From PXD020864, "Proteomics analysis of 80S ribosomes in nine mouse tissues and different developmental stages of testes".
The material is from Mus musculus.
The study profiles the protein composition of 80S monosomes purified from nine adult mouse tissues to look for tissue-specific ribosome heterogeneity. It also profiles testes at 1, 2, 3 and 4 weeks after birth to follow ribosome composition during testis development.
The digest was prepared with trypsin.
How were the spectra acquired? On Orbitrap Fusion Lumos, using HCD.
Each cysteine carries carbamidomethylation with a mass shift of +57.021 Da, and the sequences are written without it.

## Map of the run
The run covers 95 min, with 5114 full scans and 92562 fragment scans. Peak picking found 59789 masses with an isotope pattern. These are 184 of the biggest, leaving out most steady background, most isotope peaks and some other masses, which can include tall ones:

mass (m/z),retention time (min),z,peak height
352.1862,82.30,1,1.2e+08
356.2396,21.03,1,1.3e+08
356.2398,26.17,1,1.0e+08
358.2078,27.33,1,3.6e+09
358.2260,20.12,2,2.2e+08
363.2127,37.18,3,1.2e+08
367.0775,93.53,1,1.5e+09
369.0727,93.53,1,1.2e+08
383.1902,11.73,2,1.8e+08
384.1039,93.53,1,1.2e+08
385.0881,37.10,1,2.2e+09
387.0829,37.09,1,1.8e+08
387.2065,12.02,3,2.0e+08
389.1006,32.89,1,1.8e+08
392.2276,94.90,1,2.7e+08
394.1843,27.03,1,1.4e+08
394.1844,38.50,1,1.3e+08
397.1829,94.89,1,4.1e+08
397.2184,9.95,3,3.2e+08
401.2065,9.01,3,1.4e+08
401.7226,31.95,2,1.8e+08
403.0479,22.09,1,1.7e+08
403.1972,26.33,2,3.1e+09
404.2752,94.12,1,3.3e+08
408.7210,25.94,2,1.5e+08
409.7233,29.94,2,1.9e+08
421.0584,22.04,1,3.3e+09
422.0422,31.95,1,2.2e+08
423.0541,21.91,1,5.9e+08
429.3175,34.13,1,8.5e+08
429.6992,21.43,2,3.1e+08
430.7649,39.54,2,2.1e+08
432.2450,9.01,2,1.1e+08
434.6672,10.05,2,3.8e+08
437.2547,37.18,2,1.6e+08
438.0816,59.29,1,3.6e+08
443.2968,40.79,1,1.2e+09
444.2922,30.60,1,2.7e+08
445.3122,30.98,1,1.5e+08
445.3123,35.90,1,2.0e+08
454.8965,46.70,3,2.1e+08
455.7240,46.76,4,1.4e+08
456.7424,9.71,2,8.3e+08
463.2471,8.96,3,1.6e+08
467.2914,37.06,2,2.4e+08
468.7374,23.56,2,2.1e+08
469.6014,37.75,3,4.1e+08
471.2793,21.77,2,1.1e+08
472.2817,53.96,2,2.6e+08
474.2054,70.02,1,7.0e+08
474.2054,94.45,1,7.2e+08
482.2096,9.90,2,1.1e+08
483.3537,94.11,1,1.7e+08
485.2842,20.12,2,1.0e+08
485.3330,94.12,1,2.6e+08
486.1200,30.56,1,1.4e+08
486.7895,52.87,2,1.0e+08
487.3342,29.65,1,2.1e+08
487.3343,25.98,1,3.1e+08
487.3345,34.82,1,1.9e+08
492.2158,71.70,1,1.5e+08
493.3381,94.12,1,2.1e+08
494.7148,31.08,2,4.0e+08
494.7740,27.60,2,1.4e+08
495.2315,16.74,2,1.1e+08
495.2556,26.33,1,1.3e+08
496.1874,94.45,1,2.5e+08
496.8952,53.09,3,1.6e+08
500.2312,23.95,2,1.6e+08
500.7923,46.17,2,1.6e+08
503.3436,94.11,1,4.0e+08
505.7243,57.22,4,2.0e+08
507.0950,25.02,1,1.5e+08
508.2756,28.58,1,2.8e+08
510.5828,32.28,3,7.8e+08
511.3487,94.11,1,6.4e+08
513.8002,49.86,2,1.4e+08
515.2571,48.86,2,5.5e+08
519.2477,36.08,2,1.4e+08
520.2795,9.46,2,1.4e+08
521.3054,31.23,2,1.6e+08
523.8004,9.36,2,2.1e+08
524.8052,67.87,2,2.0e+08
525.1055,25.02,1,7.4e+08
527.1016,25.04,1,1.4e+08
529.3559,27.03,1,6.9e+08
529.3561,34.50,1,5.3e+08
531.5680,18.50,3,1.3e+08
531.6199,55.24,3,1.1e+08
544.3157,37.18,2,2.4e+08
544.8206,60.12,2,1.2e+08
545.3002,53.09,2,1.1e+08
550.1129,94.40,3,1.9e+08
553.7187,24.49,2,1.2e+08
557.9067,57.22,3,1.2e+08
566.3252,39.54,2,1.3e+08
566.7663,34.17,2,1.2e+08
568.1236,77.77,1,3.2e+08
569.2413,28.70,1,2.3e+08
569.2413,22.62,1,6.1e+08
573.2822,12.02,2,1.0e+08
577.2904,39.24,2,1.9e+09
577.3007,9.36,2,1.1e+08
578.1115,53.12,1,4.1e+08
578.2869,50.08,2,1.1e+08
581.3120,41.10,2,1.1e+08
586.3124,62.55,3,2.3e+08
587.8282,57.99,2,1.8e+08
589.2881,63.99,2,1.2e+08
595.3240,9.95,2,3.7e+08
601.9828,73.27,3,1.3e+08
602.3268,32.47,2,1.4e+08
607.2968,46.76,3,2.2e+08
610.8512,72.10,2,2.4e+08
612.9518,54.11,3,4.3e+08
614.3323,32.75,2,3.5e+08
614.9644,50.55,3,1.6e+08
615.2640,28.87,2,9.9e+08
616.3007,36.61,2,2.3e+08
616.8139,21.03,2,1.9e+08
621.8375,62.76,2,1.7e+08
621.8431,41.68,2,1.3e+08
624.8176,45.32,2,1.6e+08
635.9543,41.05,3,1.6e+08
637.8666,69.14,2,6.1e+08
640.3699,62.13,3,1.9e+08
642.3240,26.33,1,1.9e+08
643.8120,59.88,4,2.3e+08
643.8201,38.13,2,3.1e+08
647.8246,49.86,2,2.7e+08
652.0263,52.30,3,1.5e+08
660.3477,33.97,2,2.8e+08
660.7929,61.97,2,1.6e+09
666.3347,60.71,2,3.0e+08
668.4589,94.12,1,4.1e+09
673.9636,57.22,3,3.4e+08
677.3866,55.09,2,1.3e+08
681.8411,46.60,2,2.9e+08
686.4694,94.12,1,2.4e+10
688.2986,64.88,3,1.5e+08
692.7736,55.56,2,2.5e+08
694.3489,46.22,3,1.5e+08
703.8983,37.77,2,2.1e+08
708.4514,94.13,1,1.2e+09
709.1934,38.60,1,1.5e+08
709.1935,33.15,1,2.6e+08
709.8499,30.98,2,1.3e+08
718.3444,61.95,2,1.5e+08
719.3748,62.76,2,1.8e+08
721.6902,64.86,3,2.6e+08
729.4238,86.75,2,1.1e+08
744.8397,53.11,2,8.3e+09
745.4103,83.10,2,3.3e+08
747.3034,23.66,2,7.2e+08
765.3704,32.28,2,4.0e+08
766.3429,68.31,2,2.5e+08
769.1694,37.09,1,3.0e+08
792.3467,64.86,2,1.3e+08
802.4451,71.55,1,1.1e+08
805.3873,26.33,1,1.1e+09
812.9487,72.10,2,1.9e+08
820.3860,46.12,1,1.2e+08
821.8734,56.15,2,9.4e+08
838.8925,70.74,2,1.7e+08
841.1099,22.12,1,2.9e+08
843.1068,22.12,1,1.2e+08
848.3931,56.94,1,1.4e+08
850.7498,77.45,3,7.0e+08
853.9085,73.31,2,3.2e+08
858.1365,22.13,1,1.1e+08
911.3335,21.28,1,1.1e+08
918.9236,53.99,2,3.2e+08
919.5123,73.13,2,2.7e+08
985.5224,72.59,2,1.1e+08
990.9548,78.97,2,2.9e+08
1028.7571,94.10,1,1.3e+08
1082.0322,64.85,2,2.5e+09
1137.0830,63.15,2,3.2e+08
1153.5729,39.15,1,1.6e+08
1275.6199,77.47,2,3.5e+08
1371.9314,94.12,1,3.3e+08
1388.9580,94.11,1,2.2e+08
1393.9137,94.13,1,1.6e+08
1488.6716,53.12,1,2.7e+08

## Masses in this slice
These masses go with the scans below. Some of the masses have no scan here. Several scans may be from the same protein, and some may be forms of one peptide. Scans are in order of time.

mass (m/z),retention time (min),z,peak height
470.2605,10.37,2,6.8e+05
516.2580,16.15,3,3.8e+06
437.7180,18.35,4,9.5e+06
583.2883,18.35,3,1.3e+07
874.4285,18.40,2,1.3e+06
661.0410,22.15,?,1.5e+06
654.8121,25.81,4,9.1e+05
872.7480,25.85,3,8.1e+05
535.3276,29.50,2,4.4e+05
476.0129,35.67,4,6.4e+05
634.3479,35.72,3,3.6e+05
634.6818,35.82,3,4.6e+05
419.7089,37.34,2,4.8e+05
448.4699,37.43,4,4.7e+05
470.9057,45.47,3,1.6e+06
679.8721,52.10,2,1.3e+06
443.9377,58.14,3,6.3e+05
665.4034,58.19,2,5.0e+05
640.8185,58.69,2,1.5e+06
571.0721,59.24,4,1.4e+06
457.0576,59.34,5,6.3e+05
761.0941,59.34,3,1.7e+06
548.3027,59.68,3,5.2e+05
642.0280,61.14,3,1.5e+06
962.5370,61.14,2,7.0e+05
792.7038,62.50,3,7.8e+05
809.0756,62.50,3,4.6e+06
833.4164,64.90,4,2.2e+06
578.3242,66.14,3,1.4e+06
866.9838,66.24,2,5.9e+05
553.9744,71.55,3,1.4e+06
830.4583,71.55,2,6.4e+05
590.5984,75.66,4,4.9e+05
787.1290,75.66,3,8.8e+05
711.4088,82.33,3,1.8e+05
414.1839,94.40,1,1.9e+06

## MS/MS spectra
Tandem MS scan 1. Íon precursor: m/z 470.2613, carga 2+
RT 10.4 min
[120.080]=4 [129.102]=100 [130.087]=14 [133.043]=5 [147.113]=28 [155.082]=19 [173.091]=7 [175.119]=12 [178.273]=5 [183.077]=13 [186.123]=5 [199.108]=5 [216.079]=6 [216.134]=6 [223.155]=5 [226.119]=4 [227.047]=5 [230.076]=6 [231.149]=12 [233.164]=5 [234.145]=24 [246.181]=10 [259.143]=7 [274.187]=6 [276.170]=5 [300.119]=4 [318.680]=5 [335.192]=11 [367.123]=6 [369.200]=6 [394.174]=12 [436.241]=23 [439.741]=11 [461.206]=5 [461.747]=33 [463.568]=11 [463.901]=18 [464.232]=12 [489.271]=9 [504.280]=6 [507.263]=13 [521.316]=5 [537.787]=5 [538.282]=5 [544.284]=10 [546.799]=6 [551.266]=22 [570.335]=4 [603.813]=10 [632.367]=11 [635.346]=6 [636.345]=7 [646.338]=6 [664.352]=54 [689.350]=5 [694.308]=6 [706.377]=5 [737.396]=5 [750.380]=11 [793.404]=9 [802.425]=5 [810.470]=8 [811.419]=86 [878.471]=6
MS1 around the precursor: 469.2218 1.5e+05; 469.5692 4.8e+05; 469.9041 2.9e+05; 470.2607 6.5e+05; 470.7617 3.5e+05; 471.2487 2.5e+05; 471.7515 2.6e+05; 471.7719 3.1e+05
Annotated peaks: y1 (147.113); y2 (234.145); y3 (335.192); y4 (436.241); y5 (551.266); y6 (664.352); y7 (811.419); b2 (276.170); b4 (504.280); b6 (706.377); b7 (793.404); y1-H2O (129.102); y1-NH3 (130.087); y2-H2O (216.134); y6-H2O (646.338); b2-NH3 (259.143); b6-NH3 (689.350); precursor-NH3^2 (461.747); F immonium (120.080)
Sequences that fit:
- KFIDTTSK | 99%
Protein: Large ribosomal subunit protein uL3 (Rpl3, P27659) (or a close relative)

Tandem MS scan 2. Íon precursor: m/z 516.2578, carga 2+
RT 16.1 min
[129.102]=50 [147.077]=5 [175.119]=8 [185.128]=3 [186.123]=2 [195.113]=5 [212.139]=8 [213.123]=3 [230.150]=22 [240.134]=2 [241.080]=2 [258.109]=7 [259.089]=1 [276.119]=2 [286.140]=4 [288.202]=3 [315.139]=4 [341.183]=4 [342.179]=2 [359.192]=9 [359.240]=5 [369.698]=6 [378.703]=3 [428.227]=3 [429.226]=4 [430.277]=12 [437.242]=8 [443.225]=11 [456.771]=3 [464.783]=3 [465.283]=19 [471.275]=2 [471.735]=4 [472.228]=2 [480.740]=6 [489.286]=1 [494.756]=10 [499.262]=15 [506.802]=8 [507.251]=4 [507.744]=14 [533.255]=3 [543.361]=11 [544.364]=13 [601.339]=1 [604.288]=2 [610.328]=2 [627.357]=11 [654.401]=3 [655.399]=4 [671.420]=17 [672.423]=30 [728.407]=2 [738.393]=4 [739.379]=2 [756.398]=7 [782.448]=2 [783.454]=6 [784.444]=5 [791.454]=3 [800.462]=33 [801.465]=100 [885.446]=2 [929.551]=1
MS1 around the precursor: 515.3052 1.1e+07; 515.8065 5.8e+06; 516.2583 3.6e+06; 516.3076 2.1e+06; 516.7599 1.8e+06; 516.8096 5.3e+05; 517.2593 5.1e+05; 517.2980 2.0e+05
Annotated peaks: y2 (147.077); y3 (276.119); y5 (533.255); y6 (604.288); y7^2 (359.192); y8^2 (437.242); b2 (315.139); b3 (428.227); b4 (499.262); b5 (627.357); b6 (756.398); b6^2 (378.703); b7 (885.446); b7^2 (443.225); b8^2 (471.735); y3-H2O (258.109); b5-NH3 (610.328); b6-H2O (738.393); b6-NH3 (739.379); b6-H2O^2 (369.698); a6 (728.407); precursor-H2O^2 (507.251); precursor-NH3^2 (507.744)
Sequences that fit:
- [Carbamyl]-DRIAKEEGA | 85%
Protein: Large ribosomal subunit protein uL3 (Rpl3, P27659)

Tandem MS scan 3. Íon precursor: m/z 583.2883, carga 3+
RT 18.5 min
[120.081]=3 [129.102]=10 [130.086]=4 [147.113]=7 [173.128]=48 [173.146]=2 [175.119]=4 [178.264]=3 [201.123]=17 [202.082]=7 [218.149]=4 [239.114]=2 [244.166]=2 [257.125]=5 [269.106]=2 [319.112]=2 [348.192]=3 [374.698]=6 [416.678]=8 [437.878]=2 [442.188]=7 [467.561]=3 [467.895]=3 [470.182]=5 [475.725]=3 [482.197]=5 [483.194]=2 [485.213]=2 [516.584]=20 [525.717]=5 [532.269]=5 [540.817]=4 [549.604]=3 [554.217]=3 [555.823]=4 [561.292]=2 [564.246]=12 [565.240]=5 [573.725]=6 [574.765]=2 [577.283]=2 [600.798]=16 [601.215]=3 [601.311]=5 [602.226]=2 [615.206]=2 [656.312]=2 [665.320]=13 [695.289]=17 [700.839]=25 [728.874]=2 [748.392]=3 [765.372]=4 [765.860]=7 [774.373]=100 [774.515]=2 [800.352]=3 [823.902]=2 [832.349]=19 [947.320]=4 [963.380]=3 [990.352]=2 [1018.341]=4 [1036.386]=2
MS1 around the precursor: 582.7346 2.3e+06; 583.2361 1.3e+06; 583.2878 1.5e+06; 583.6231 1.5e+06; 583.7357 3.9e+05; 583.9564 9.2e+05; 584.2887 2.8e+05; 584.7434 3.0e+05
Annotated peaks: y1 (175.119); y5 (748.392); y5^2 (374.698); y7^2 (475.725); y8^2 (532.269); y9^2 (600.798); y10^2 (665.320); y11^2 (700.839); y11^3 (467.561); y12^2 (774.373); y12^3 (516.584); y13^2 (823.902); y13^3 (549.604); b2 (201.123); b3 (348.192); y10-H2O^2 (656.312); y12-H2O^2 (765.372); y12-NH3^2 (765.860); a2 (173.128); precursor-H2O^3 (577.283); internal FAEH (485.213); F immonium (120.081); y11^3+i (467.895)
Sequences that fit:
- TVFAEHISDECKRR | 99%
Protein: Large ribosomal subunit protein uL3 (Rpl3, P27659)

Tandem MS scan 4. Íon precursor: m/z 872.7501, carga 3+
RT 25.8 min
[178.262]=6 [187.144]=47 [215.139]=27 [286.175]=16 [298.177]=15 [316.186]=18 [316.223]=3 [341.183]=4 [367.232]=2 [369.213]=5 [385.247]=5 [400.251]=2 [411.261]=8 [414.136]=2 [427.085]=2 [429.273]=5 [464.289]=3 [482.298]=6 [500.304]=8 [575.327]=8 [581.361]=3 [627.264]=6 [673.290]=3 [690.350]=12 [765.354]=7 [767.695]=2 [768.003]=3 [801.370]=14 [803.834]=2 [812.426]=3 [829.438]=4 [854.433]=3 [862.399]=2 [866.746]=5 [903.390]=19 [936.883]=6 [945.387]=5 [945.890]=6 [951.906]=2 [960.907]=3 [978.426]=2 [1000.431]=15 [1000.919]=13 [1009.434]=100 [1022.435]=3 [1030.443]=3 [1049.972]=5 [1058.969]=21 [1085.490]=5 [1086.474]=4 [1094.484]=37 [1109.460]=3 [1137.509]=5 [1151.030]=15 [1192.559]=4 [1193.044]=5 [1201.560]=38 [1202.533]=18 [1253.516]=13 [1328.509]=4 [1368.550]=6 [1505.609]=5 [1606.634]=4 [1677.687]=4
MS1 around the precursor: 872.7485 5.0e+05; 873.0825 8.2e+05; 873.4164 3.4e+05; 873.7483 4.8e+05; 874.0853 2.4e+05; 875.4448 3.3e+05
Annotated peaks: y5 (575.327); y6 (690.350); y8 (862.399); y9 (1022.435); y10 (1109.460); y12 (1253.516); y12^2 (627.264); y13 (1368.550); y14 (1505.609); y15 (1606.634); y15^2 (803.834); y16 (1677.687); y17^2 (903.390); y18^2 (960.907); y19^2 (1009.434); y20^2 (1058.969); y21^2 (1094.484); y22^2 (1151.030); y23^2 (1201.560); y23^3 (801.370); b2 (215.139); b3 (316.186); b4 (429.273); b5 (500.304); y18-H2O^2 (951.906); y19-H2O^2 (1000.431); y19-NH3^2 (1000.919); y20-H2O^2 (1049.972); y21-H2O^2 (1085.490); y23-H2O^2 (1192.559); y23-NH3^2 (1193.044); b3-H2O (298.177); b4-H2O (411.261); b5-H2O (482.298); b6-H2O (581.361); a2 (187.144); precursor-H2O^3 (866.746); internal TIA (286.175); internal PDK (341.183); internal TIAV (385.247)
Sequences that fit:
- TITIAVPDKATHDGSSCGDDRNSAK | 99%
Protein: Lysosome-associated membrane glycoprotein 2 (Lamp2, P17047)

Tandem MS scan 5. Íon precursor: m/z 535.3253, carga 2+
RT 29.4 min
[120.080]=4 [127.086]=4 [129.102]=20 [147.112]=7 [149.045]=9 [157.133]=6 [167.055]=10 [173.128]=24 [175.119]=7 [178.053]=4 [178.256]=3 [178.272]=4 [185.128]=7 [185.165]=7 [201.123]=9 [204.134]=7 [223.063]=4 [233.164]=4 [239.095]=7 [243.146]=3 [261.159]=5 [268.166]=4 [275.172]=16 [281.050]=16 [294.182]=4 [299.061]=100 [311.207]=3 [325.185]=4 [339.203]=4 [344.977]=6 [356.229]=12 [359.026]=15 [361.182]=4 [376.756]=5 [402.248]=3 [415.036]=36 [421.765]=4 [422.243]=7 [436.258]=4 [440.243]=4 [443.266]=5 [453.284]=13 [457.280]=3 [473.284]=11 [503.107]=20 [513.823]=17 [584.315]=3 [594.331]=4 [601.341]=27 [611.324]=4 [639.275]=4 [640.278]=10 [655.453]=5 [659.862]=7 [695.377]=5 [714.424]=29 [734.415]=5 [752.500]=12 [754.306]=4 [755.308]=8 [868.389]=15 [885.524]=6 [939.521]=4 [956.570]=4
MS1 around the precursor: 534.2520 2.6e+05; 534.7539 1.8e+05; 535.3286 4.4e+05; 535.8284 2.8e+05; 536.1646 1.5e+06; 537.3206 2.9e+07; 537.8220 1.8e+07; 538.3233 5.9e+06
Annotated peaks: y1 (175.119); y3 (402.248); y4 (473.284); y5 (601.341); y6 (714.424); y7 (885.524); y7^2 (443.266); y8 (956.570); b2 (185.128); b3 (356.229); y5-NH3 (584.315); b3-NH3 (339.203); a2 (157.133)
Sequences that fit:
- LAK[Carbamyl]LQAQVR | 90%
Protein: Transcription factor BTF3 (Btf3, Q64152) (or a close relative)

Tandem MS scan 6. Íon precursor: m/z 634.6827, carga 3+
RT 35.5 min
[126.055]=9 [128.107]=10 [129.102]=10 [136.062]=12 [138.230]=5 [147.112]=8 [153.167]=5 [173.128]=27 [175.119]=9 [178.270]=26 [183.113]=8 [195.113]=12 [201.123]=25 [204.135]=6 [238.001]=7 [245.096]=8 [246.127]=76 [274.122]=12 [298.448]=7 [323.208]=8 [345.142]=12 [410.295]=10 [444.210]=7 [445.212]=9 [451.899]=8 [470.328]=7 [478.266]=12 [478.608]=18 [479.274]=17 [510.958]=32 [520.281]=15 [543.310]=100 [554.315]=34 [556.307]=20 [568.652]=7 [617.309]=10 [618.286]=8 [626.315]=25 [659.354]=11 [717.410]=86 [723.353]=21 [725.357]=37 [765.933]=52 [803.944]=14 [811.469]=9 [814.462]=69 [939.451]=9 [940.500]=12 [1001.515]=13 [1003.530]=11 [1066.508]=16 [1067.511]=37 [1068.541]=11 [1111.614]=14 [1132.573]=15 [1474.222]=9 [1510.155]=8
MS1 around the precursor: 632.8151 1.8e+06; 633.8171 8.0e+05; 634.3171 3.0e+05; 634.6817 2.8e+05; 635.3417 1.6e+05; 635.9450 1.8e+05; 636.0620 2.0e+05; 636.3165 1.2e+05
Annotated peaks: y1 (175.119); y10 (1111.614); y10^2 (556.307); y13^2 (717.410); y14^2 (765.933); y14^3 (510.958); y15^2 (814.462); y15^3 (543.310); b2 (274.122); a2 (246.127); internal PPK (323.208)
Sequences that fit:
- CLPPPPKPPKEESGLVR with an M+1 precursor | 90%
Protein: Large ribosomal subunit protein uL10m (Mrpl10, Q3TBW2)

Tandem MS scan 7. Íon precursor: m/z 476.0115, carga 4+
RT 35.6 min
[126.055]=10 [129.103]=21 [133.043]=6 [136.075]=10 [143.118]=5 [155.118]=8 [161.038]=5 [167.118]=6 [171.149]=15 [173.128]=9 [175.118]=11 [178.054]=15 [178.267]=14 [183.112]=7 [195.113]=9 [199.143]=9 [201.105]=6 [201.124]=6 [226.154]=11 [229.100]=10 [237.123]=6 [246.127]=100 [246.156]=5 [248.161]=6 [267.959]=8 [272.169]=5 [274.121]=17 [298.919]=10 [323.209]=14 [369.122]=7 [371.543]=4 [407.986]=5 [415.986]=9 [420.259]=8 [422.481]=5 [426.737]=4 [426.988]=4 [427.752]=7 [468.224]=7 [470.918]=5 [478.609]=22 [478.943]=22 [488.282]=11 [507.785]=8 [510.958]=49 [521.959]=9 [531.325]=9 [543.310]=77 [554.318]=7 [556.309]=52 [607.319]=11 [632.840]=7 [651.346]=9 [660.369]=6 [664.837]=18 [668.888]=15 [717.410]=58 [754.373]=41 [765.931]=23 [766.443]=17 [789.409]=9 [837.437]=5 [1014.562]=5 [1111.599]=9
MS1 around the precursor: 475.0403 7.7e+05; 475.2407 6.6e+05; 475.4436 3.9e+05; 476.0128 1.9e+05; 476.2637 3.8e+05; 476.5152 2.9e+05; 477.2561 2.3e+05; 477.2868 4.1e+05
Annotated peaks: y1 (175.118); y5 (531.325); y6 (660.369); y7 (789.409); y9 (1014.562); y9^2 (507.785); y10 (1111.599); y10^2 (556.309); y12^2 (668.888); y13^2 (717.410); y13^3 (478.609); y14^2 (765.931); y14^3 (510.958); y15^3 (543.310); b2 (274.121); b4 (468.224); b10^3 (371.543); a1 (133.043); a2 (246.127); internal PP-CO (167.118); internal PP (195.113); internal PK (226.154); internal PPK (323.209); internal PPPK (420.259); y13^3+i (478.943)
Sequences that fit:
- CLPPPPKPPKEESGLVR | 99%
Protein: Large ribosomal subunit protein uL10m (Mrpl10, Q3TBW2)

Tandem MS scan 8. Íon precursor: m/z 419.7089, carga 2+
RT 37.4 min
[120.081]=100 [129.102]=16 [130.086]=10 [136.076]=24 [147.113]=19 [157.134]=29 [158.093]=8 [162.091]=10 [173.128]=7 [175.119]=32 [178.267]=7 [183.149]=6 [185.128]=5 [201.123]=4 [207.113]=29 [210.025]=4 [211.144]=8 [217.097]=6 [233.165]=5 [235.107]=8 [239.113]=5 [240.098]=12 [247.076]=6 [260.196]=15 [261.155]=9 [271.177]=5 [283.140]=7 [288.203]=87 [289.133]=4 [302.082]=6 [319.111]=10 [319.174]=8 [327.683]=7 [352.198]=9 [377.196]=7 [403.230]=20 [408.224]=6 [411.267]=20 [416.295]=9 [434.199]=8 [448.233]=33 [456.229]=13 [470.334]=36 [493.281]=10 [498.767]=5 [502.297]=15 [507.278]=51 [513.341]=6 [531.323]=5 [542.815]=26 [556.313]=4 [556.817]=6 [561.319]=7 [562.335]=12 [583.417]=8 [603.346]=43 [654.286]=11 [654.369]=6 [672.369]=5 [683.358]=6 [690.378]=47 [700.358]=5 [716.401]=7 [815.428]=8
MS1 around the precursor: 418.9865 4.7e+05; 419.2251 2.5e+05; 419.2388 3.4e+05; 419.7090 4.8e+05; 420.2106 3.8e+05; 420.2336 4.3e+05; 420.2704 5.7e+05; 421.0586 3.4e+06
Annotated peaks: y1 (147.113); y2 (261.155); y3 (408.224); y5 (654.286); b2 (185.128); y1-H2O (129.102); y1-NH3 (130.086); a2 (157.134); F immonium (120.081)
Sequences that fit:
- AIDMFNK | 95%
Protein: Mitochondrial import receptor subunit TOM70 (Tomm70, Q9CZW5)

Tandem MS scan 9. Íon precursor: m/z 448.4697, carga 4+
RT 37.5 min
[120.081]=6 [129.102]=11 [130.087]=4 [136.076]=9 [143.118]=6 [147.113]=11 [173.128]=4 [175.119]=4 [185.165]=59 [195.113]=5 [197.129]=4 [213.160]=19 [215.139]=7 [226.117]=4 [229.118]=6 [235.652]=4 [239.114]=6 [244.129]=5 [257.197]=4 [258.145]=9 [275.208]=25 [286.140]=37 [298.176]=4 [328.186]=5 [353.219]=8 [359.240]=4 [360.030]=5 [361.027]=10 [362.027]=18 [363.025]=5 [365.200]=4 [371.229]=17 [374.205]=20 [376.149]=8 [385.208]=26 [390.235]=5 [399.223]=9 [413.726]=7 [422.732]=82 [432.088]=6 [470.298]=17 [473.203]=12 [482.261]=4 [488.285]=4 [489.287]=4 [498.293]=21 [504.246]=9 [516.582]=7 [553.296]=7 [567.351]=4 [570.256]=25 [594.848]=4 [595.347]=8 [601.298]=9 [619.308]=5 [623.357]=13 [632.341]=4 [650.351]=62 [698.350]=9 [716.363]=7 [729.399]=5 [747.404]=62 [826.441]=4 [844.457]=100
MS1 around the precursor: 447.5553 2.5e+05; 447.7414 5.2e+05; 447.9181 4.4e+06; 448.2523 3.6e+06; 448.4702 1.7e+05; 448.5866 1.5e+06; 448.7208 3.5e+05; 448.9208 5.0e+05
Annotated peaks: nothing assigned
Sequences that fit: no peptide assigned

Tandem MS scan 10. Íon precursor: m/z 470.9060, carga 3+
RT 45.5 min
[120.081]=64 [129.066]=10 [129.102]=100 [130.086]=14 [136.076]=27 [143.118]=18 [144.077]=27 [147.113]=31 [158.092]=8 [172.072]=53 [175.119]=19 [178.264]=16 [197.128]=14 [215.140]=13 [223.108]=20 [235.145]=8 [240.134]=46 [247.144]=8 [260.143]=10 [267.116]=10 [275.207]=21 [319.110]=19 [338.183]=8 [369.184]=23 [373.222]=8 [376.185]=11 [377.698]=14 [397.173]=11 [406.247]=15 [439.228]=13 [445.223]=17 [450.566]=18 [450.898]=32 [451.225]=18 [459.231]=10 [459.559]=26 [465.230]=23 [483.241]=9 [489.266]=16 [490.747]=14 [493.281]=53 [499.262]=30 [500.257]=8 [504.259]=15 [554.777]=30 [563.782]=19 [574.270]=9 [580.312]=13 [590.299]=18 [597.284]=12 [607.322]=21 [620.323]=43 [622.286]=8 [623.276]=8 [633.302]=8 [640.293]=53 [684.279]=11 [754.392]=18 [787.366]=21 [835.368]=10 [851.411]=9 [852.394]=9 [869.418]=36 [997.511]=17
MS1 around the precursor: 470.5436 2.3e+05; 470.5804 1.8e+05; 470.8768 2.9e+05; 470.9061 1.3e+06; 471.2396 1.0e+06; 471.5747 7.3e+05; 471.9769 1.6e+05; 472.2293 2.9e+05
Annotated peaks: y1 (147.113); y2 (275.207); y3 (406.247); y4 (493.281); y4^2 (247.144); y5 (607.322); y6 (754.392); y6^2 (377.698); y7 (869.418); y8 (997.511); y8^2 (499.262); y9^2 (563.782); y10^2 (620.323); b1 (172.072); y1-H2O (129.102); y1-NH3 (130.086); y5-NH3 (590.299); y6-NH3^2 (369.184); y7-H2O (851.411); y7-NH3 (852.394); y8-NH3^2 (490.747); y9-H2O^2 (554.777); b3-NH3 (397.173); b5-NH3 (640.293); b6-NH3 (787.366); a1 (144.077); precursor-NH3^3 (465.230); internal MK (260.143); F immonium (120.081)
Sequences that fit:
- [Carbamyl]-QLEKDFNSMKK | 85%
Protein: Large ribosomal subunit protein uL3 (Rpl3, P27659)

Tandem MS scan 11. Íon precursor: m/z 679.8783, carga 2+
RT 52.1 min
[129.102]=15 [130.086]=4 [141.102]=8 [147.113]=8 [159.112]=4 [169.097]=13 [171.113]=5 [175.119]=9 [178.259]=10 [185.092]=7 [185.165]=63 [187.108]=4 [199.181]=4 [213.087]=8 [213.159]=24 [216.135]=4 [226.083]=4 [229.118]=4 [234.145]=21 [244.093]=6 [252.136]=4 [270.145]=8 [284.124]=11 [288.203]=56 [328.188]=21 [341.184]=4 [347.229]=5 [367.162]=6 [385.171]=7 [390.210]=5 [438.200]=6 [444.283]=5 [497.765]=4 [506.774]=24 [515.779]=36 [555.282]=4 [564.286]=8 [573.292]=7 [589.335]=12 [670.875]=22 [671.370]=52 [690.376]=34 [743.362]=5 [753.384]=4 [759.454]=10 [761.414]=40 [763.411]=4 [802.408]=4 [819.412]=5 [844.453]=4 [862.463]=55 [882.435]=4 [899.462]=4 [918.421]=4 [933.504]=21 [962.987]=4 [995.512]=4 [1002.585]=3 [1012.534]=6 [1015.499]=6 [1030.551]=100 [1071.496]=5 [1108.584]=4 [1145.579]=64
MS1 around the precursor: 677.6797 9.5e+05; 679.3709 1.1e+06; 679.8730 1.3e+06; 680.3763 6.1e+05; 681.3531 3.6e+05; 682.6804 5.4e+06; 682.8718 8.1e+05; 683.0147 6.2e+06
Annotated peaks: y1 (147.113); y2 (234.145); y3 (347.229); y8^2 (444.283); y9 (1002.585); b2 (244.093); b9 (1012.534); b9^2 (506.774); y1-H2O (129.102); y1-NH3 (130.086); y2-H2O (216.135); b2-H2O (226.083); b7-NH3 (753.384); b9-NH3 (995.512); b9-H2O^2 (497.765); b10-NH3 (1108.584); precursor-H2O^2 (670.875); precursor-NH3^2 (671.370)
Sequences that fit:
- QDLDKGLELISK | 99%
Protein: Mitochondrial import receptor subunit TOM70 (Tomm70, Q9CZW5)
Further peaks fit a co-eluting peptide: VIDPATATSVDLR, 2+, precursor 679.37. Ions: y1 (175.119); b2 (213.159); y2 (288.203); b3 (328.188); y5 (589.335); y6 (690.376); y7 (761.414); y8 (862.463); y9 (933.504); y10 (1030.551); y11 (1145.579)

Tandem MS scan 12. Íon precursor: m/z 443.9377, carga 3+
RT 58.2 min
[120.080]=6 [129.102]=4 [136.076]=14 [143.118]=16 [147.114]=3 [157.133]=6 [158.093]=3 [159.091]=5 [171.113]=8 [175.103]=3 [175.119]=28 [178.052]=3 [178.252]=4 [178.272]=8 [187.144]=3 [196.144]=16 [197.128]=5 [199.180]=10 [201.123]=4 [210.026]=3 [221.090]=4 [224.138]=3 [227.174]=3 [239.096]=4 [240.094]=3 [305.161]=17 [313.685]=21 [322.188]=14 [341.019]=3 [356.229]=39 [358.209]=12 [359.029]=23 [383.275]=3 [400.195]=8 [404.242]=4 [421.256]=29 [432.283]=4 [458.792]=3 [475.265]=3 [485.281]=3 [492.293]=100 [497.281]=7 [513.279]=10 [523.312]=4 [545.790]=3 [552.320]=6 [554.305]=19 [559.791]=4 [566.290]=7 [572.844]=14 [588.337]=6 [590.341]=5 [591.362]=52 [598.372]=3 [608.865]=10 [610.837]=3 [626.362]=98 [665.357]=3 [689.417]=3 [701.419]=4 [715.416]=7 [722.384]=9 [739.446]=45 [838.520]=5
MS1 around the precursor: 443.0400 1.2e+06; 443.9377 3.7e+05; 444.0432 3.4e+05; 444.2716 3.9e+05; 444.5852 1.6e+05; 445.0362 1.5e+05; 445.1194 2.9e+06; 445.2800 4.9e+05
Annotated peaks: y1 (175.119); y2 (322.188); y3 (421.256); y4 (492.293); y5 (591.362); y9^2 (552.320); y10^2 (608.865); b2 (227.174); b3 (383.275); b5 (626.362); b5^2 (313.685); b6 (739.446); b7 (838.520); y1-NH3 (158.093); y2-NH3 (305.161); y4-NH3 (475.265); a2 (199.180); a5 (598.372); internal VA-CO (143.118); internal VA (171.113); internal RQD (400.195); internal LRQD (513.279); F immonium (120.080)
Sequences that fit:
- LLRQDIVAVFR | 99%
Protein: Large ribosomal subunit protein uL10m (Mrpl10, Q3TBW2)

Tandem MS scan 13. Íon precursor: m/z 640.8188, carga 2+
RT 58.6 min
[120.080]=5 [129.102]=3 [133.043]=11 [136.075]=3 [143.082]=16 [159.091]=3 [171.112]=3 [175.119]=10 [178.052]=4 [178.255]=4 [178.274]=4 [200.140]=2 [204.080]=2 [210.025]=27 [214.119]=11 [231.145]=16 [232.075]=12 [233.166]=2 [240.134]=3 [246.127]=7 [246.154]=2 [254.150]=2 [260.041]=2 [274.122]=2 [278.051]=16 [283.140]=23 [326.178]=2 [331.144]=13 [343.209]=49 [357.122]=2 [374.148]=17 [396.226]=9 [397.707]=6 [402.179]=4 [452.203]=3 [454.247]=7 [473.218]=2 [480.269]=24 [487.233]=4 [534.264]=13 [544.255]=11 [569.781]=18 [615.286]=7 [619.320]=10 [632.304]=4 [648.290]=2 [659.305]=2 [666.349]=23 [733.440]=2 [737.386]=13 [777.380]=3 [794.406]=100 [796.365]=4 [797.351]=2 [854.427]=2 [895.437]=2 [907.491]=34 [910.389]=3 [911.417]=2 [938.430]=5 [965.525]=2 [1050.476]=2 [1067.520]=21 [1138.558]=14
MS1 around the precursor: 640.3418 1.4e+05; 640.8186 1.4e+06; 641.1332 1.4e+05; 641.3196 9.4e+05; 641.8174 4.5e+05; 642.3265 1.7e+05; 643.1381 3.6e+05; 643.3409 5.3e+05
Annotated peaks: y1 (175.119); y2 (246.154); y3 (343.209); y4 (480.269); y5 (666.349); y6 (737.386); y7 (794.406); y7^2 (397.707); y8 (907.491); y8^2 (454.247); y9 (1067.520); y9^2 (534.264); y10 (1138.558); y10^2 (569.781); b1 (143.082); b2 (214.119); b3 (374.148); b4 (487.233); b5 (544.255); b6 (615.286); b8 (938.430); y7-NH3 (777.380); precursor-NH3^2 (632.304); internal IG (171.112); internal AC-CO (204.080); internal AC (232.075); internal CI-CO (246.127); internal CI (274.122); internal CIG (331.144); internal ACIG (402.179); internal GAWH (452.203); C(cam) immonium (133.043); W immonium (159.091)
Sequences that fit:
- [Carbamyl]-VACIGAWHPAR | 90%
Protein: Large ribosomal subunit protein uL3 (Rpl3, P27659) (or a close relative)

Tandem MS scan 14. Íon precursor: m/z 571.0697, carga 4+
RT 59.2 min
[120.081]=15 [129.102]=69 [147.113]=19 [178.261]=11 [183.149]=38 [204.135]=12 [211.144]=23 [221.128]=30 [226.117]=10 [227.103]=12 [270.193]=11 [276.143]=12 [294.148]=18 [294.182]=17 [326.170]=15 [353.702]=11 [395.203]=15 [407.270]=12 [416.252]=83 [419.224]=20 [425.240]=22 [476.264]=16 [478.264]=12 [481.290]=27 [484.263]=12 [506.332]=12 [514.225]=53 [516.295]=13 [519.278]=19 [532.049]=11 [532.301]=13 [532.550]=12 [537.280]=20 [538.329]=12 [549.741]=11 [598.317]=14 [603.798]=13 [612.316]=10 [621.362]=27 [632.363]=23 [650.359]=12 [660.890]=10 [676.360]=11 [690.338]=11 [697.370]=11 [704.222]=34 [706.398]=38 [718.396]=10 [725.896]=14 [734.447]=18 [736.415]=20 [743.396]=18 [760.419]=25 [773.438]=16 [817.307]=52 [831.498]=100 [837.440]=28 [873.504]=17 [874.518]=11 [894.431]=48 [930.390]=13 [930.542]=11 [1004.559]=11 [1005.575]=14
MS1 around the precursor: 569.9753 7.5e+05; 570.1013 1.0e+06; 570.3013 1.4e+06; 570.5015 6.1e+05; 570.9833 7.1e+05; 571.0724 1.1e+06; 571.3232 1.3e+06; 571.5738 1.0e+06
Annotated peaks: y1 (147.113); y2 (294.182); y3 (407.270); y3^2 (204.135); y4 (506.332); y5 (621.362); y6 (734.447); y7 (831.498); y7^2 (416.252); y13^2 (773.438); y18^4 (532.049); b4 (395.203); b7 (736.415); b11^2 (612.316); b12^2 (676.360); b13^2 (725.896); b13^3 (484.263); b3-H2O (276.143); b5-H2O (476.264); b7-H2O (718.396); b11-NH3^2 (603.798); a2 (129.102); internal PLD (326.170); internal VPLD (425.240); F immonium (120.081); y18^4+i (532.301); y18^4+2i (532.550)
Sequences that fit:
- GVHTVKNPENFKVPLDVIFK | 99%
Protein: Lysosome-associated membrane glycoprotein 2 (Lamp2, P17047)

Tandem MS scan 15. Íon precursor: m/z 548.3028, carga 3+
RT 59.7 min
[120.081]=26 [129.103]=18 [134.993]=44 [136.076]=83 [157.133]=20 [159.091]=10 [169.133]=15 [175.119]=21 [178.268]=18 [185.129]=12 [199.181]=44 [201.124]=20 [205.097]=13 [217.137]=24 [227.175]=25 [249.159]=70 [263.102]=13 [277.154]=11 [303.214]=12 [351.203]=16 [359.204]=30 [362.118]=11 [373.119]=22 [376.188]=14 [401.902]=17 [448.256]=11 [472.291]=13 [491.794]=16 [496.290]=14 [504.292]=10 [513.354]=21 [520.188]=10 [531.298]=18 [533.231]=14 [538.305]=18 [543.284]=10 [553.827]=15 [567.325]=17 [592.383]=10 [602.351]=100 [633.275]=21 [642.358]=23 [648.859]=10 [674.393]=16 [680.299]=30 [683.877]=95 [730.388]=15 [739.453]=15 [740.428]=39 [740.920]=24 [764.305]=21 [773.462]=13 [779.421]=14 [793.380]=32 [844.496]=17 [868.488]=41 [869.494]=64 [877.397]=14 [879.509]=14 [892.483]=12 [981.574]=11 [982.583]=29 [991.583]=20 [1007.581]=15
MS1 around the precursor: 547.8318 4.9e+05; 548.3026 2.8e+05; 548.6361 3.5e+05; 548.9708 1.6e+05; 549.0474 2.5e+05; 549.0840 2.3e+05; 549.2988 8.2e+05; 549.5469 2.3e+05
Annotated peaks: y1 (175.119); y2 (303.214); y5 (674.393); y6 (773.462); y7 (844.496); y8^2 (496.290); y11^2 (683.877); y12^2 (740.428); b2 (277.154); a2 (249.159); internal LDF (376.188); F immonium (120.081); Y immonium (136.076)
Sequences that fit:
- YLDFIFAVKNEKR | 99%
Protein: Lysosome-associated membrane glycoprotein 2 (Lamp2, P17047)
Further peaks fit a co-eluting peptide: MIPCDFLIPVQTQHPIRK, 4+, precursor 549.05. Ions: y4 (513.354); b6 (764.305); b7 (877.397); y8 (1007.581)

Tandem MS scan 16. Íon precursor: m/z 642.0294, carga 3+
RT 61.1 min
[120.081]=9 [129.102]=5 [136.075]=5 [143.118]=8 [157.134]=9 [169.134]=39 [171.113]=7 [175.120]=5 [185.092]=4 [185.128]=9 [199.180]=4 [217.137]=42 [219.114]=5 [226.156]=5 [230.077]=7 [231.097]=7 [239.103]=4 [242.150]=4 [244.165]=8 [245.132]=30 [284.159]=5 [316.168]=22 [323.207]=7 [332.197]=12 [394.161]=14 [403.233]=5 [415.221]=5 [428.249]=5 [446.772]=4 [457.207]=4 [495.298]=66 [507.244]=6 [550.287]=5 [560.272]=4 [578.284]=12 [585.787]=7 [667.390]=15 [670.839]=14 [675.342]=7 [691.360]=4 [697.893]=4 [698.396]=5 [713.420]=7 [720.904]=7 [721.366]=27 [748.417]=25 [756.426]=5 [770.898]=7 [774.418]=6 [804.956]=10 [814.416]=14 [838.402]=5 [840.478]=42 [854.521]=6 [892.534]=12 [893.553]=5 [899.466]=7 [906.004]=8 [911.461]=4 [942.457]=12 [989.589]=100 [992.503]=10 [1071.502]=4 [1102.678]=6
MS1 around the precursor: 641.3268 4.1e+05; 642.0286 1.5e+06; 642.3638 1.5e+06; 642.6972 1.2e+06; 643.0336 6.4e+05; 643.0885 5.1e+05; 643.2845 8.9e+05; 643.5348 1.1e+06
Annotated peaks: y1 (175.120); y6 (667.390); y8 (892.534); y8^2 (446.772); y9 (989.589); y9^2 (495.298); y10 (1102.678); y12^2 (697.893); y13^2 (748.417); y14^2 (804.956); y15^2 (840.478); y16^2 (906.004); b2 (245.132); b3 (316.168); a2 (217.137); internal AI-CO (157.134); internal AI (185.128); internal PK (226.156); internal TE (231.097); internal PPK (323.207); internal TEY (394.161); internal AITE (415.221); internal ITEY (507.244); Y immonium (136.075); y12^2+i (698.396)
Sequences that fit:
- LMAITEYIPPKPAINPR | 99%
Protein: Large ribosomal subunit protein uL10m (Mrpl10, Q3TBW2)

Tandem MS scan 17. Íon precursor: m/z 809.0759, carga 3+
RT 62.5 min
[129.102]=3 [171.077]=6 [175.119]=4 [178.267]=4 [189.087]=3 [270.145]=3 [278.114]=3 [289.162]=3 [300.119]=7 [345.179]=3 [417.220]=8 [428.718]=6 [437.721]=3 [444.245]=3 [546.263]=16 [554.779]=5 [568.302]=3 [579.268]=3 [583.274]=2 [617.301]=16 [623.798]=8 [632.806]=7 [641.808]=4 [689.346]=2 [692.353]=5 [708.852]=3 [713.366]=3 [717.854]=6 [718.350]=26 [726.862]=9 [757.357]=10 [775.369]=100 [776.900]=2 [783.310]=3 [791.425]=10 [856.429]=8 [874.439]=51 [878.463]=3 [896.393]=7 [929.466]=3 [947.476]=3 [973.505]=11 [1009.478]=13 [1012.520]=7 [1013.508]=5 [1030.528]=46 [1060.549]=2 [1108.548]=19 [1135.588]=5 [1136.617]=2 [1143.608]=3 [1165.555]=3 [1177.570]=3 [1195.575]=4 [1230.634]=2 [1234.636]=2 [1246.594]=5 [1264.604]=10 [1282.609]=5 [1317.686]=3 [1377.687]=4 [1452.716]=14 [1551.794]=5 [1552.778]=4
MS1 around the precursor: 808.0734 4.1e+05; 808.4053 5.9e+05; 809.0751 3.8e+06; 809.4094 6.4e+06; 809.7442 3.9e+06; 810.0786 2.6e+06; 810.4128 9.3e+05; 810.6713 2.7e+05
Annotated peaks: y1 (175.119); y2 (289.162); y3 (417.220); y4 (546.263); y5 (617.301); y6 (718.350); y7 (775.369); y8 (874.439); y8^2 (437.721); y9 (973.505); y10 (1030.528); y11 (1143.608); y12 (1230.634); y13 (1317.686); b2 (189.087); b7 (783.310); b8 (896.393); b9 (1009.478); b10 (1108.548); b10^2 (554.779); b11 (1195.575); b12 (1282.609); b12^2 (641.808); b14 (1452.716); b14^2 (726.862); b15 (1551.794); y7-H2O (757.357); y8-H2O (856.429); y8-H2O^2 (428.718); y10-H2O (1012.520); y10-NH3 (1013.508); b2-H2O (171.077); b3-H2O (300.119); b11-H2O (1177.570); b12-H2O (1264.604); b12-H2O^2 (632.806); b13-H2O (1377.687); b13-H2O^2 (689.346); b14-H2O^2 (717.854); internal SSIG (345.179); internal PCAHL (579.268); internal PCAHLL (692.353)
Sequences that fit:
- STEPCAHLLVSSIGVVGTAEQNR | 99%
Protein: D-dopachrome decarboxylase (Ddt, O35215)

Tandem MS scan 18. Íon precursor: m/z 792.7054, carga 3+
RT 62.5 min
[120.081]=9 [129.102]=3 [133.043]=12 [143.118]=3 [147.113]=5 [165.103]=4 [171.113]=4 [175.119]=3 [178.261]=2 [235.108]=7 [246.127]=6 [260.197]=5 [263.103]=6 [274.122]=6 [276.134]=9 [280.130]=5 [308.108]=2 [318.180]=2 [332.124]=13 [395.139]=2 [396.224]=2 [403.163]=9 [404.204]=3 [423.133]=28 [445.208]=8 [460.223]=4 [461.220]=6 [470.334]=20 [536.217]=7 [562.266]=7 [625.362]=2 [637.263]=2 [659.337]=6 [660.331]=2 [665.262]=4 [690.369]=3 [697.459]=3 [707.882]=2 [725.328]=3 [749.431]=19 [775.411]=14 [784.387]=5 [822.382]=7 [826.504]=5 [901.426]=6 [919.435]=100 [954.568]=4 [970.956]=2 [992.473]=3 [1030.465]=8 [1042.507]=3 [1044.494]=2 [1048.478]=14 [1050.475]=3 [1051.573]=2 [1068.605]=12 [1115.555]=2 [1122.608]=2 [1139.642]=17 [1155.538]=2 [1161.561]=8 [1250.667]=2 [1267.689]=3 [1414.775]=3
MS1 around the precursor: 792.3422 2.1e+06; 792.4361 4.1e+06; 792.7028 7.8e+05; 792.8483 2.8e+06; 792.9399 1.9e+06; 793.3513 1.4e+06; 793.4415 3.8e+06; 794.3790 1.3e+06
Annotated peaks: y1 (147.113); y6 (659.337); y9 (992.473); y10 (1155.538); y1-H2O (129.102); F immonium (120.081)
Sequences that fit:
- EGTFDANNLEKYGFEPTQEGK with an M+2 precursor | 30%
- EGTFDAN[Deamidated]NLEKYGFEPTQEGK with an M+1 precursor | 15%
- EGTFDANN[Deamidated]LEKYGFEPTQEGK with an M+1 precursor | 15%
Protein: Large ribosomal subunit protein mL41 (Mrpl41, Q9CQN7), if the peptide is right

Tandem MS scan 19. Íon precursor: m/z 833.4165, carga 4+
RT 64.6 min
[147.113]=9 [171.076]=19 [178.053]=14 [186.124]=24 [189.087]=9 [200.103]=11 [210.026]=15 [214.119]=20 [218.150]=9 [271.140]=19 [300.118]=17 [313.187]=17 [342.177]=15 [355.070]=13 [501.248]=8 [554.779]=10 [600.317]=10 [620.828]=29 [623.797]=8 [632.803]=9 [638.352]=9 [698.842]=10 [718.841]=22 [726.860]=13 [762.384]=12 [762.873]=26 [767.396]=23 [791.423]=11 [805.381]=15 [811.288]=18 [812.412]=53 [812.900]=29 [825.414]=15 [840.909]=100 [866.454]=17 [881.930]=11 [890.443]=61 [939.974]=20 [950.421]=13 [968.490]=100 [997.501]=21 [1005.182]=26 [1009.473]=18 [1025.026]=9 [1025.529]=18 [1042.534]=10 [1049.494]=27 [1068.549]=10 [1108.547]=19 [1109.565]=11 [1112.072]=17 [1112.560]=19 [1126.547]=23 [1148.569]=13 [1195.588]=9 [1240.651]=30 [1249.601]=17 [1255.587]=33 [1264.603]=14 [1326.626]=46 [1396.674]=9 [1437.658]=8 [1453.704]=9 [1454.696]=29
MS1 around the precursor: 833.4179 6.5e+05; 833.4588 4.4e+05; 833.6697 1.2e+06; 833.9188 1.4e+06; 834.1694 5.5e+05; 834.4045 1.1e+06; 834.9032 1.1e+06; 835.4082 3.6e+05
Compared with scan 17, this peptide measures about 905.43 Da heavier. The peaks in common include scan 17's b2, b9, b10, b10^2, b11 and b14^2. Shifted by that mass, divided by the ion's charge: that scan's y8^2 to 890.443 (y16^2 here).
Annotated peaks: y1 (147.113); y14^2 (812.412); y15^2 (840.909); y16^2 (890.443); y17^2 (939.974); y18^2 (968.490); y19^2 (1025.026); y20^2 (1068.549); y21^2 (1112.072); y28^3 (1005.182); b2 (189.087); b9 (1009.473); b10 (1108.547); b10^2 (554.779); b11 (1195.588); b14^2 (726.860); y16-NH3^2 (881.930); b2-H2O (171.076); b3-H2O (300.118); b12-H2O (1264.603); b12-H2O^2 (632.803); b15-H2O^2 (767.396); internal GVVG (313.187); y19^2+i (1025.529)
Sequences that fit:
- STEPCAHLLVSSIGVVGTAEQNRTHSASFFK | 90%
Protein: D-dopachrome decarboxylase (Ddt, O35215)
Further peaks fit a co-eluting peptide: NVQAEEMVEFSSGLK, 2+, precursor 834.40. Ions: b2 (214.119); b3 (342.177); y6 (638.352); y9 (997.501); y10 (1126.547); y11 (1255.587); y12 (1326.626)

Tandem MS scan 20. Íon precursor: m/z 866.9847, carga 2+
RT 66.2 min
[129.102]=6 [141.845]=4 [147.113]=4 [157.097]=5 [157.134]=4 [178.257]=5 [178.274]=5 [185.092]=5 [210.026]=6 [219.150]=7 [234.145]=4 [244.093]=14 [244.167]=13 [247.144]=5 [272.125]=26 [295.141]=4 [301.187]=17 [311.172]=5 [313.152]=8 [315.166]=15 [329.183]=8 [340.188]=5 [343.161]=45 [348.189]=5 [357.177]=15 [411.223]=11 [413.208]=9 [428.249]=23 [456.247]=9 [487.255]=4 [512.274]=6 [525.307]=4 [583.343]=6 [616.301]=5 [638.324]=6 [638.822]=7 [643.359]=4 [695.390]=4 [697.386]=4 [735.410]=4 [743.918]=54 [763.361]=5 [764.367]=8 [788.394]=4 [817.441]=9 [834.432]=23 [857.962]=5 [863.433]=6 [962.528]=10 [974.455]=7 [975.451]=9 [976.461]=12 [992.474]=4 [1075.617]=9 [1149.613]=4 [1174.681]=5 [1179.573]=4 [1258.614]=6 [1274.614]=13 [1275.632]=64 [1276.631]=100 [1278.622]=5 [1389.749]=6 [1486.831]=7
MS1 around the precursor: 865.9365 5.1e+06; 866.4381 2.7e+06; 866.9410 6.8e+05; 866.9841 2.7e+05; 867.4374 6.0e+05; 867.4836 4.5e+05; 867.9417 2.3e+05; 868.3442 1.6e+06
Annotated peaks: y1 (147.113); y2 (234.145); y3 (348.189); y7 (834.432); y8 (962.528); y9 (1075.617); y10 (1174.681); y12^2 (695.390); y13 (1486.831); y13^2 (743.918); y14^2 (817.441); b2 (247.144); y1-H2O (129.102); y11-NH3^2 (643.359); y13-NH3^2 (735.410); a2 (219.150); internal PSQ-H2O (295.141); internal PSQ (313.152); internal SQV (315.166); internal LEN (357.177); internal SQVL (428.249)
Sequences that fit:
- VFPSQVLKPFLENSK | 99%
Protein: Large ribosomal subunit protein uL10m (Mrpl10, Q3TBW2)
Further peaks fit a co-eluting peptide: VGDAIPSVEVFEGEPGK, 2+, precursor 865.43. Ions: b2 (157.097); b3 (272.125); y3 (301.187); b4 (343.161); b5 (456.247); y5 (487.255); y7 (763.361)

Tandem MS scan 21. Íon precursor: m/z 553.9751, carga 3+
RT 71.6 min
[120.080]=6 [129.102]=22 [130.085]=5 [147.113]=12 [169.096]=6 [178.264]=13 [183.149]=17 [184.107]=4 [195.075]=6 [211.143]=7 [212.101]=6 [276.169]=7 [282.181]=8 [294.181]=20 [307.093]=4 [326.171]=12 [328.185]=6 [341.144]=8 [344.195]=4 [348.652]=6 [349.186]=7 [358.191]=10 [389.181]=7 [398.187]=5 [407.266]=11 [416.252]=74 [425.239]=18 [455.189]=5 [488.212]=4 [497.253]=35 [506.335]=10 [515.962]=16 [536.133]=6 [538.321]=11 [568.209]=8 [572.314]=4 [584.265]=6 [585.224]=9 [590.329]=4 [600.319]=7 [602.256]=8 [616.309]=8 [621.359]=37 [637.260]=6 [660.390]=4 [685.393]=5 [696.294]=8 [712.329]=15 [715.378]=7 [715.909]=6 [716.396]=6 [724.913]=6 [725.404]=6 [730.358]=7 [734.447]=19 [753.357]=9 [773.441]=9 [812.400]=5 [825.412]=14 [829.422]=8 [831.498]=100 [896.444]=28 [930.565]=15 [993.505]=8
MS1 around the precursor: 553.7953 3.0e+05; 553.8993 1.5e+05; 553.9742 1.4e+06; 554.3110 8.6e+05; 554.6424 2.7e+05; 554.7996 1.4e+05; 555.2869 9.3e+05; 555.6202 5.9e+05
Against scan 14, this peptide measures about 621.35 Da lighter. Recurring here: scan 14's y2, y3, y4, y5, y6, y7, y7^2 and y13^2.
Annotated peaks: y1 (147.113); y2 (294.181); y3 (407.266); y4 (506.335); y5 (621.359); y6 (734.447); y7 (831.498); y7^2 (416.252); y8 (930.565); y11^2 (660.390); y12^2 (724.913); y13^2 (773.441); y13^3 (515.962); b2 (212.101); b3 (341.144); b4 (455.189); b5 (602.256); b6 (730.358); b7 (829.422); y1-H2O (129.102); y1-NH3 (130.085); y2-H2O (276.169); y12-H2O^2 (715.909); y12-NH3^2 (716.396); b2-NH3 (195.075); b5-NH3 (585.224); b7-NH3 (812.400); a2 (184.107); internal PLD (326.171); internal LDV (328.185); internal VPLD (425.239); internal PENF (488.212); internal PLDVI (538.321); internal PENFK (616.309); internal PLDVIF (685.393); internal PENFKV (715.378); F immonium (120.080)
Sequences that fit:
- NPENFKVPLDVIFK | 99%
Protein: Lysosome-associated membrane glycoprotein 2 (Lamp2, P17047)
Further peaks fit a co-eluting peptide: LPALQMFMR, 2+, precursor 553.79. Ions: b2 (211.143); b3 (282.181); y4 (584.265); y5 (712.329); y6 (825.412); y7 (896.444); y8 (993.505)

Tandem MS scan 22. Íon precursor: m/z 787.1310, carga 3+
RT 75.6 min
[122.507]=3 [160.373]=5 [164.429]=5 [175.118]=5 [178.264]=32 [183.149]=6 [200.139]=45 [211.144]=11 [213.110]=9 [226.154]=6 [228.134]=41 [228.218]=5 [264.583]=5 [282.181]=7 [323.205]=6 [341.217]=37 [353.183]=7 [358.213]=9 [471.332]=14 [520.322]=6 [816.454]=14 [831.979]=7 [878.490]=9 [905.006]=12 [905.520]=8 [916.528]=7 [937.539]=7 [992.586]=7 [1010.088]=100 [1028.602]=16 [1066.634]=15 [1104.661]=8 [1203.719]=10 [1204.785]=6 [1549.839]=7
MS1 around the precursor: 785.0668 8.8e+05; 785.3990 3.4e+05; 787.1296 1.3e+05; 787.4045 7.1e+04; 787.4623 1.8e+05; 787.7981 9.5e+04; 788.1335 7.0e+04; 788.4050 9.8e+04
Annotated peaks: y4 (471.332); y7 (816.454); y9 (1028.602); y16^2 (905.006); y18^2 (1010.088); y19^2 (1066.634); b2 (228.134); b3 (341.217); b3-H2O (323.205); a2 (200.139); internal LP-CO (183.149); internal LP (211.144); internal PK (226.154); internal PLF (358.213)
Sequences that fit:
- NLLPLFVGHNLLLVSEEPKVK | 90%
Protein: Large ribosomal subunit protein uL10m (Mrpl10, Q3TBW2)

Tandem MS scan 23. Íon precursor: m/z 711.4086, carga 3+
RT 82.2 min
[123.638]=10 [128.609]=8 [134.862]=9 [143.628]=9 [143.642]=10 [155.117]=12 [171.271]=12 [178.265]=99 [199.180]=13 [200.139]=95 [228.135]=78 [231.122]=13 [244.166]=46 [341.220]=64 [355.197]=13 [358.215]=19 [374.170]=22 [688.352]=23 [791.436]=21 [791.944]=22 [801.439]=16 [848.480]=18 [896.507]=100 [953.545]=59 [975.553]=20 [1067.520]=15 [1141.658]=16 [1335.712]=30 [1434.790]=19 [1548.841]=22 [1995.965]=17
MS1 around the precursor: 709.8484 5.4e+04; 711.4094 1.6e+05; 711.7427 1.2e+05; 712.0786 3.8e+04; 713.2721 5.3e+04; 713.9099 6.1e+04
Compared with scan 22, this peptide measures about 227.17 Da lighter. Shared peaks include scan 22's b2 and b3. Moved by the same mass, divided by the ion's charge: scan 22's y4 to 244.166 (y2 here), y9 to 801.439 (y7 here), y16^2 to 791.436 (y14^2 here), y18^2 to 896.507 (y16^2 here).
Annotated peaks: y2 (244.166); y6 (688.352); y7 (801.439); y10 (1141.658); y13 (1434.790); y14^2 (791.436); y16^2 (896.507); b2 (228.135); b3 (341.220); y3-H2O (355.197); a2 (200.139); internal PLF (358.215); y14^2+i (791.944)
Sequences that fit:
- NLLPLFVGHNLLLVSEEPK | 99%
Protein: Large ribosomal subunit protein uL10m (Mrpl10, Q3TBW2)

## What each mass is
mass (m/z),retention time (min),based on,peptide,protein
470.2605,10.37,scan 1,KFIDTTSK,Rpl3 (or a close relative)
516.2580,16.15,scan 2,[Carbamyl]-DRIAKEEGA,Rpl3
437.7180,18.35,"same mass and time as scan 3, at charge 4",TVFAEHISDECKRR,Rpl3
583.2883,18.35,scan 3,TVFAEHISDECKRR,Rpl3
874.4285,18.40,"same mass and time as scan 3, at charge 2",TVFAEHISDECKRR,Rpl3
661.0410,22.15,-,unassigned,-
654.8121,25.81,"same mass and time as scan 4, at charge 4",TITIAVPDKATHDGSSCGDDRNSAK,Lamp2
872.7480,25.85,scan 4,TITIAVPDKATHDGSSCGDDRNSAK,Lamp2
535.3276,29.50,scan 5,LAK[Carbamyl]LQAQVR,Btf3 (or a close relative)
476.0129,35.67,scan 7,CLPPPPKPPKEESGLVR,Mrpl10
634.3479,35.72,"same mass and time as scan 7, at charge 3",CLPPPPKPPKEESGLVR,Mrpl10
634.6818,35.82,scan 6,CLPPPPKPPKEESGLVR with an M+1 precursor,Mrpl10
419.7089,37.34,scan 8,AIDMFNK,Tomm70
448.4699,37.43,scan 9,unassigned,-
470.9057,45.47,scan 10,[Carbamyl]-QLEKDFNSMKK,Rpl3
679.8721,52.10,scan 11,QDLDKGLELISK,Tomm70
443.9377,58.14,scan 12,LLRQDIVAVFR,Mrpl10
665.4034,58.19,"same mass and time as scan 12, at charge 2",LLRQDIVAVFR,Mrpl10
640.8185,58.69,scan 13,[Carbamyl]-VACIGAWHPAR,Rpl3 (or a close relative)
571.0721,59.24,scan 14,GVHTVKNPENFKVPLDVIFK,Lamp2
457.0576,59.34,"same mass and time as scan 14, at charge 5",GVHTVKNPENFKVPLDVIFK,Lamp2
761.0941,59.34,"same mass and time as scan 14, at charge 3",GVHTVKNPENFKVPLDVIFK,Lamp2
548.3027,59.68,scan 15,YLDFIFAVKNEKR,Lamp2
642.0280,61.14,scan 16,LMAITEYIPPKPAINPR,Mrpl10
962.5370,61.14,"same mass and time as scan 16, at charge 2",LMAITEYIPPKPAINPR,Mrpl10
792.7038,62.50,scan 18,EGTFDANNLEKYGFEPTQEGK with an M+2 precursor (only a guess),"Mrpl41, if the peptide is right"
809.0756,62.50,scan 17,STEPCAHLLVSSIGVVGTAEQNR,Ddt
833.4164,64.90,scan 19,STEPCAHLLVSSIGVVGTAEQNRTHSASFFK,Ddt
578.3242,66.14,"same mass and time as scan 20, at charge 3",VFPSQVLKPFLENSK,Mrpl10
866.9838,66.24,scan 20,VFPSQVLKPFLENSK,Mrpl10
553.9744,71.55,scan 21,NPENFKVPLDVIFK,Lamp2
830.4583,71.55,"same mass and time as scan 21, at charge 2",NPENFKVPLDVIFK,Lamp2
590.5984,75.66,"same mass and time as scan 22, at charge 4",NLLPLFVGHNLLLVSEEPKVK,Mrpl10
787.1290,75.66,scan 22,NLLPLFVGHNLLLVSEEPKVK,Mrpl10
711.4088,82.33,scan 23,NLLPLFVGHNLLLVSEEPK,Mrpl10
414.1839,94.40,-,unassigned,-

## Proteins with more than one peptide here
- Scans 1, 2, 3, 10 and 13: 5 peptides of Large ribosomal subunit protein uL3 (Rpl3, P27659). These scans cover residues 104-117, 145-155, 251-261, 366-373 and 395-403 of its 403 residues. 2 of the peptides could also come from a close relative.
- Scans 4, 14, 15 and 21: 4 peptides of Lysosome-associated membrane glycoprotein 2 (Lamp2, P17047). These scans cover residues 59-83, 129-148 and 286-298 of its 415 residues.
- Scans 6, 7, 12, 16, 20, 22 and 23: 6 peptides of Large ribosomal subunit protein uL10m (Mrpl10, Q3TBW2). These scans cover residues 47-91, 125-139 and 142-162 of its 262 residues.
- Scans 8 and 11: 2 peptides of Mitochondrial import receptor subunit TOM70 (Tomm70, Q9CZW5). These scans cover residues 528-539 and 567-573 of its 611 residues.
- Scans 17 and 19: 2 peptides of D-dopachrome decarboxylase (Ddt, O35215). These scans cover residues 53-83 of its 118 residues.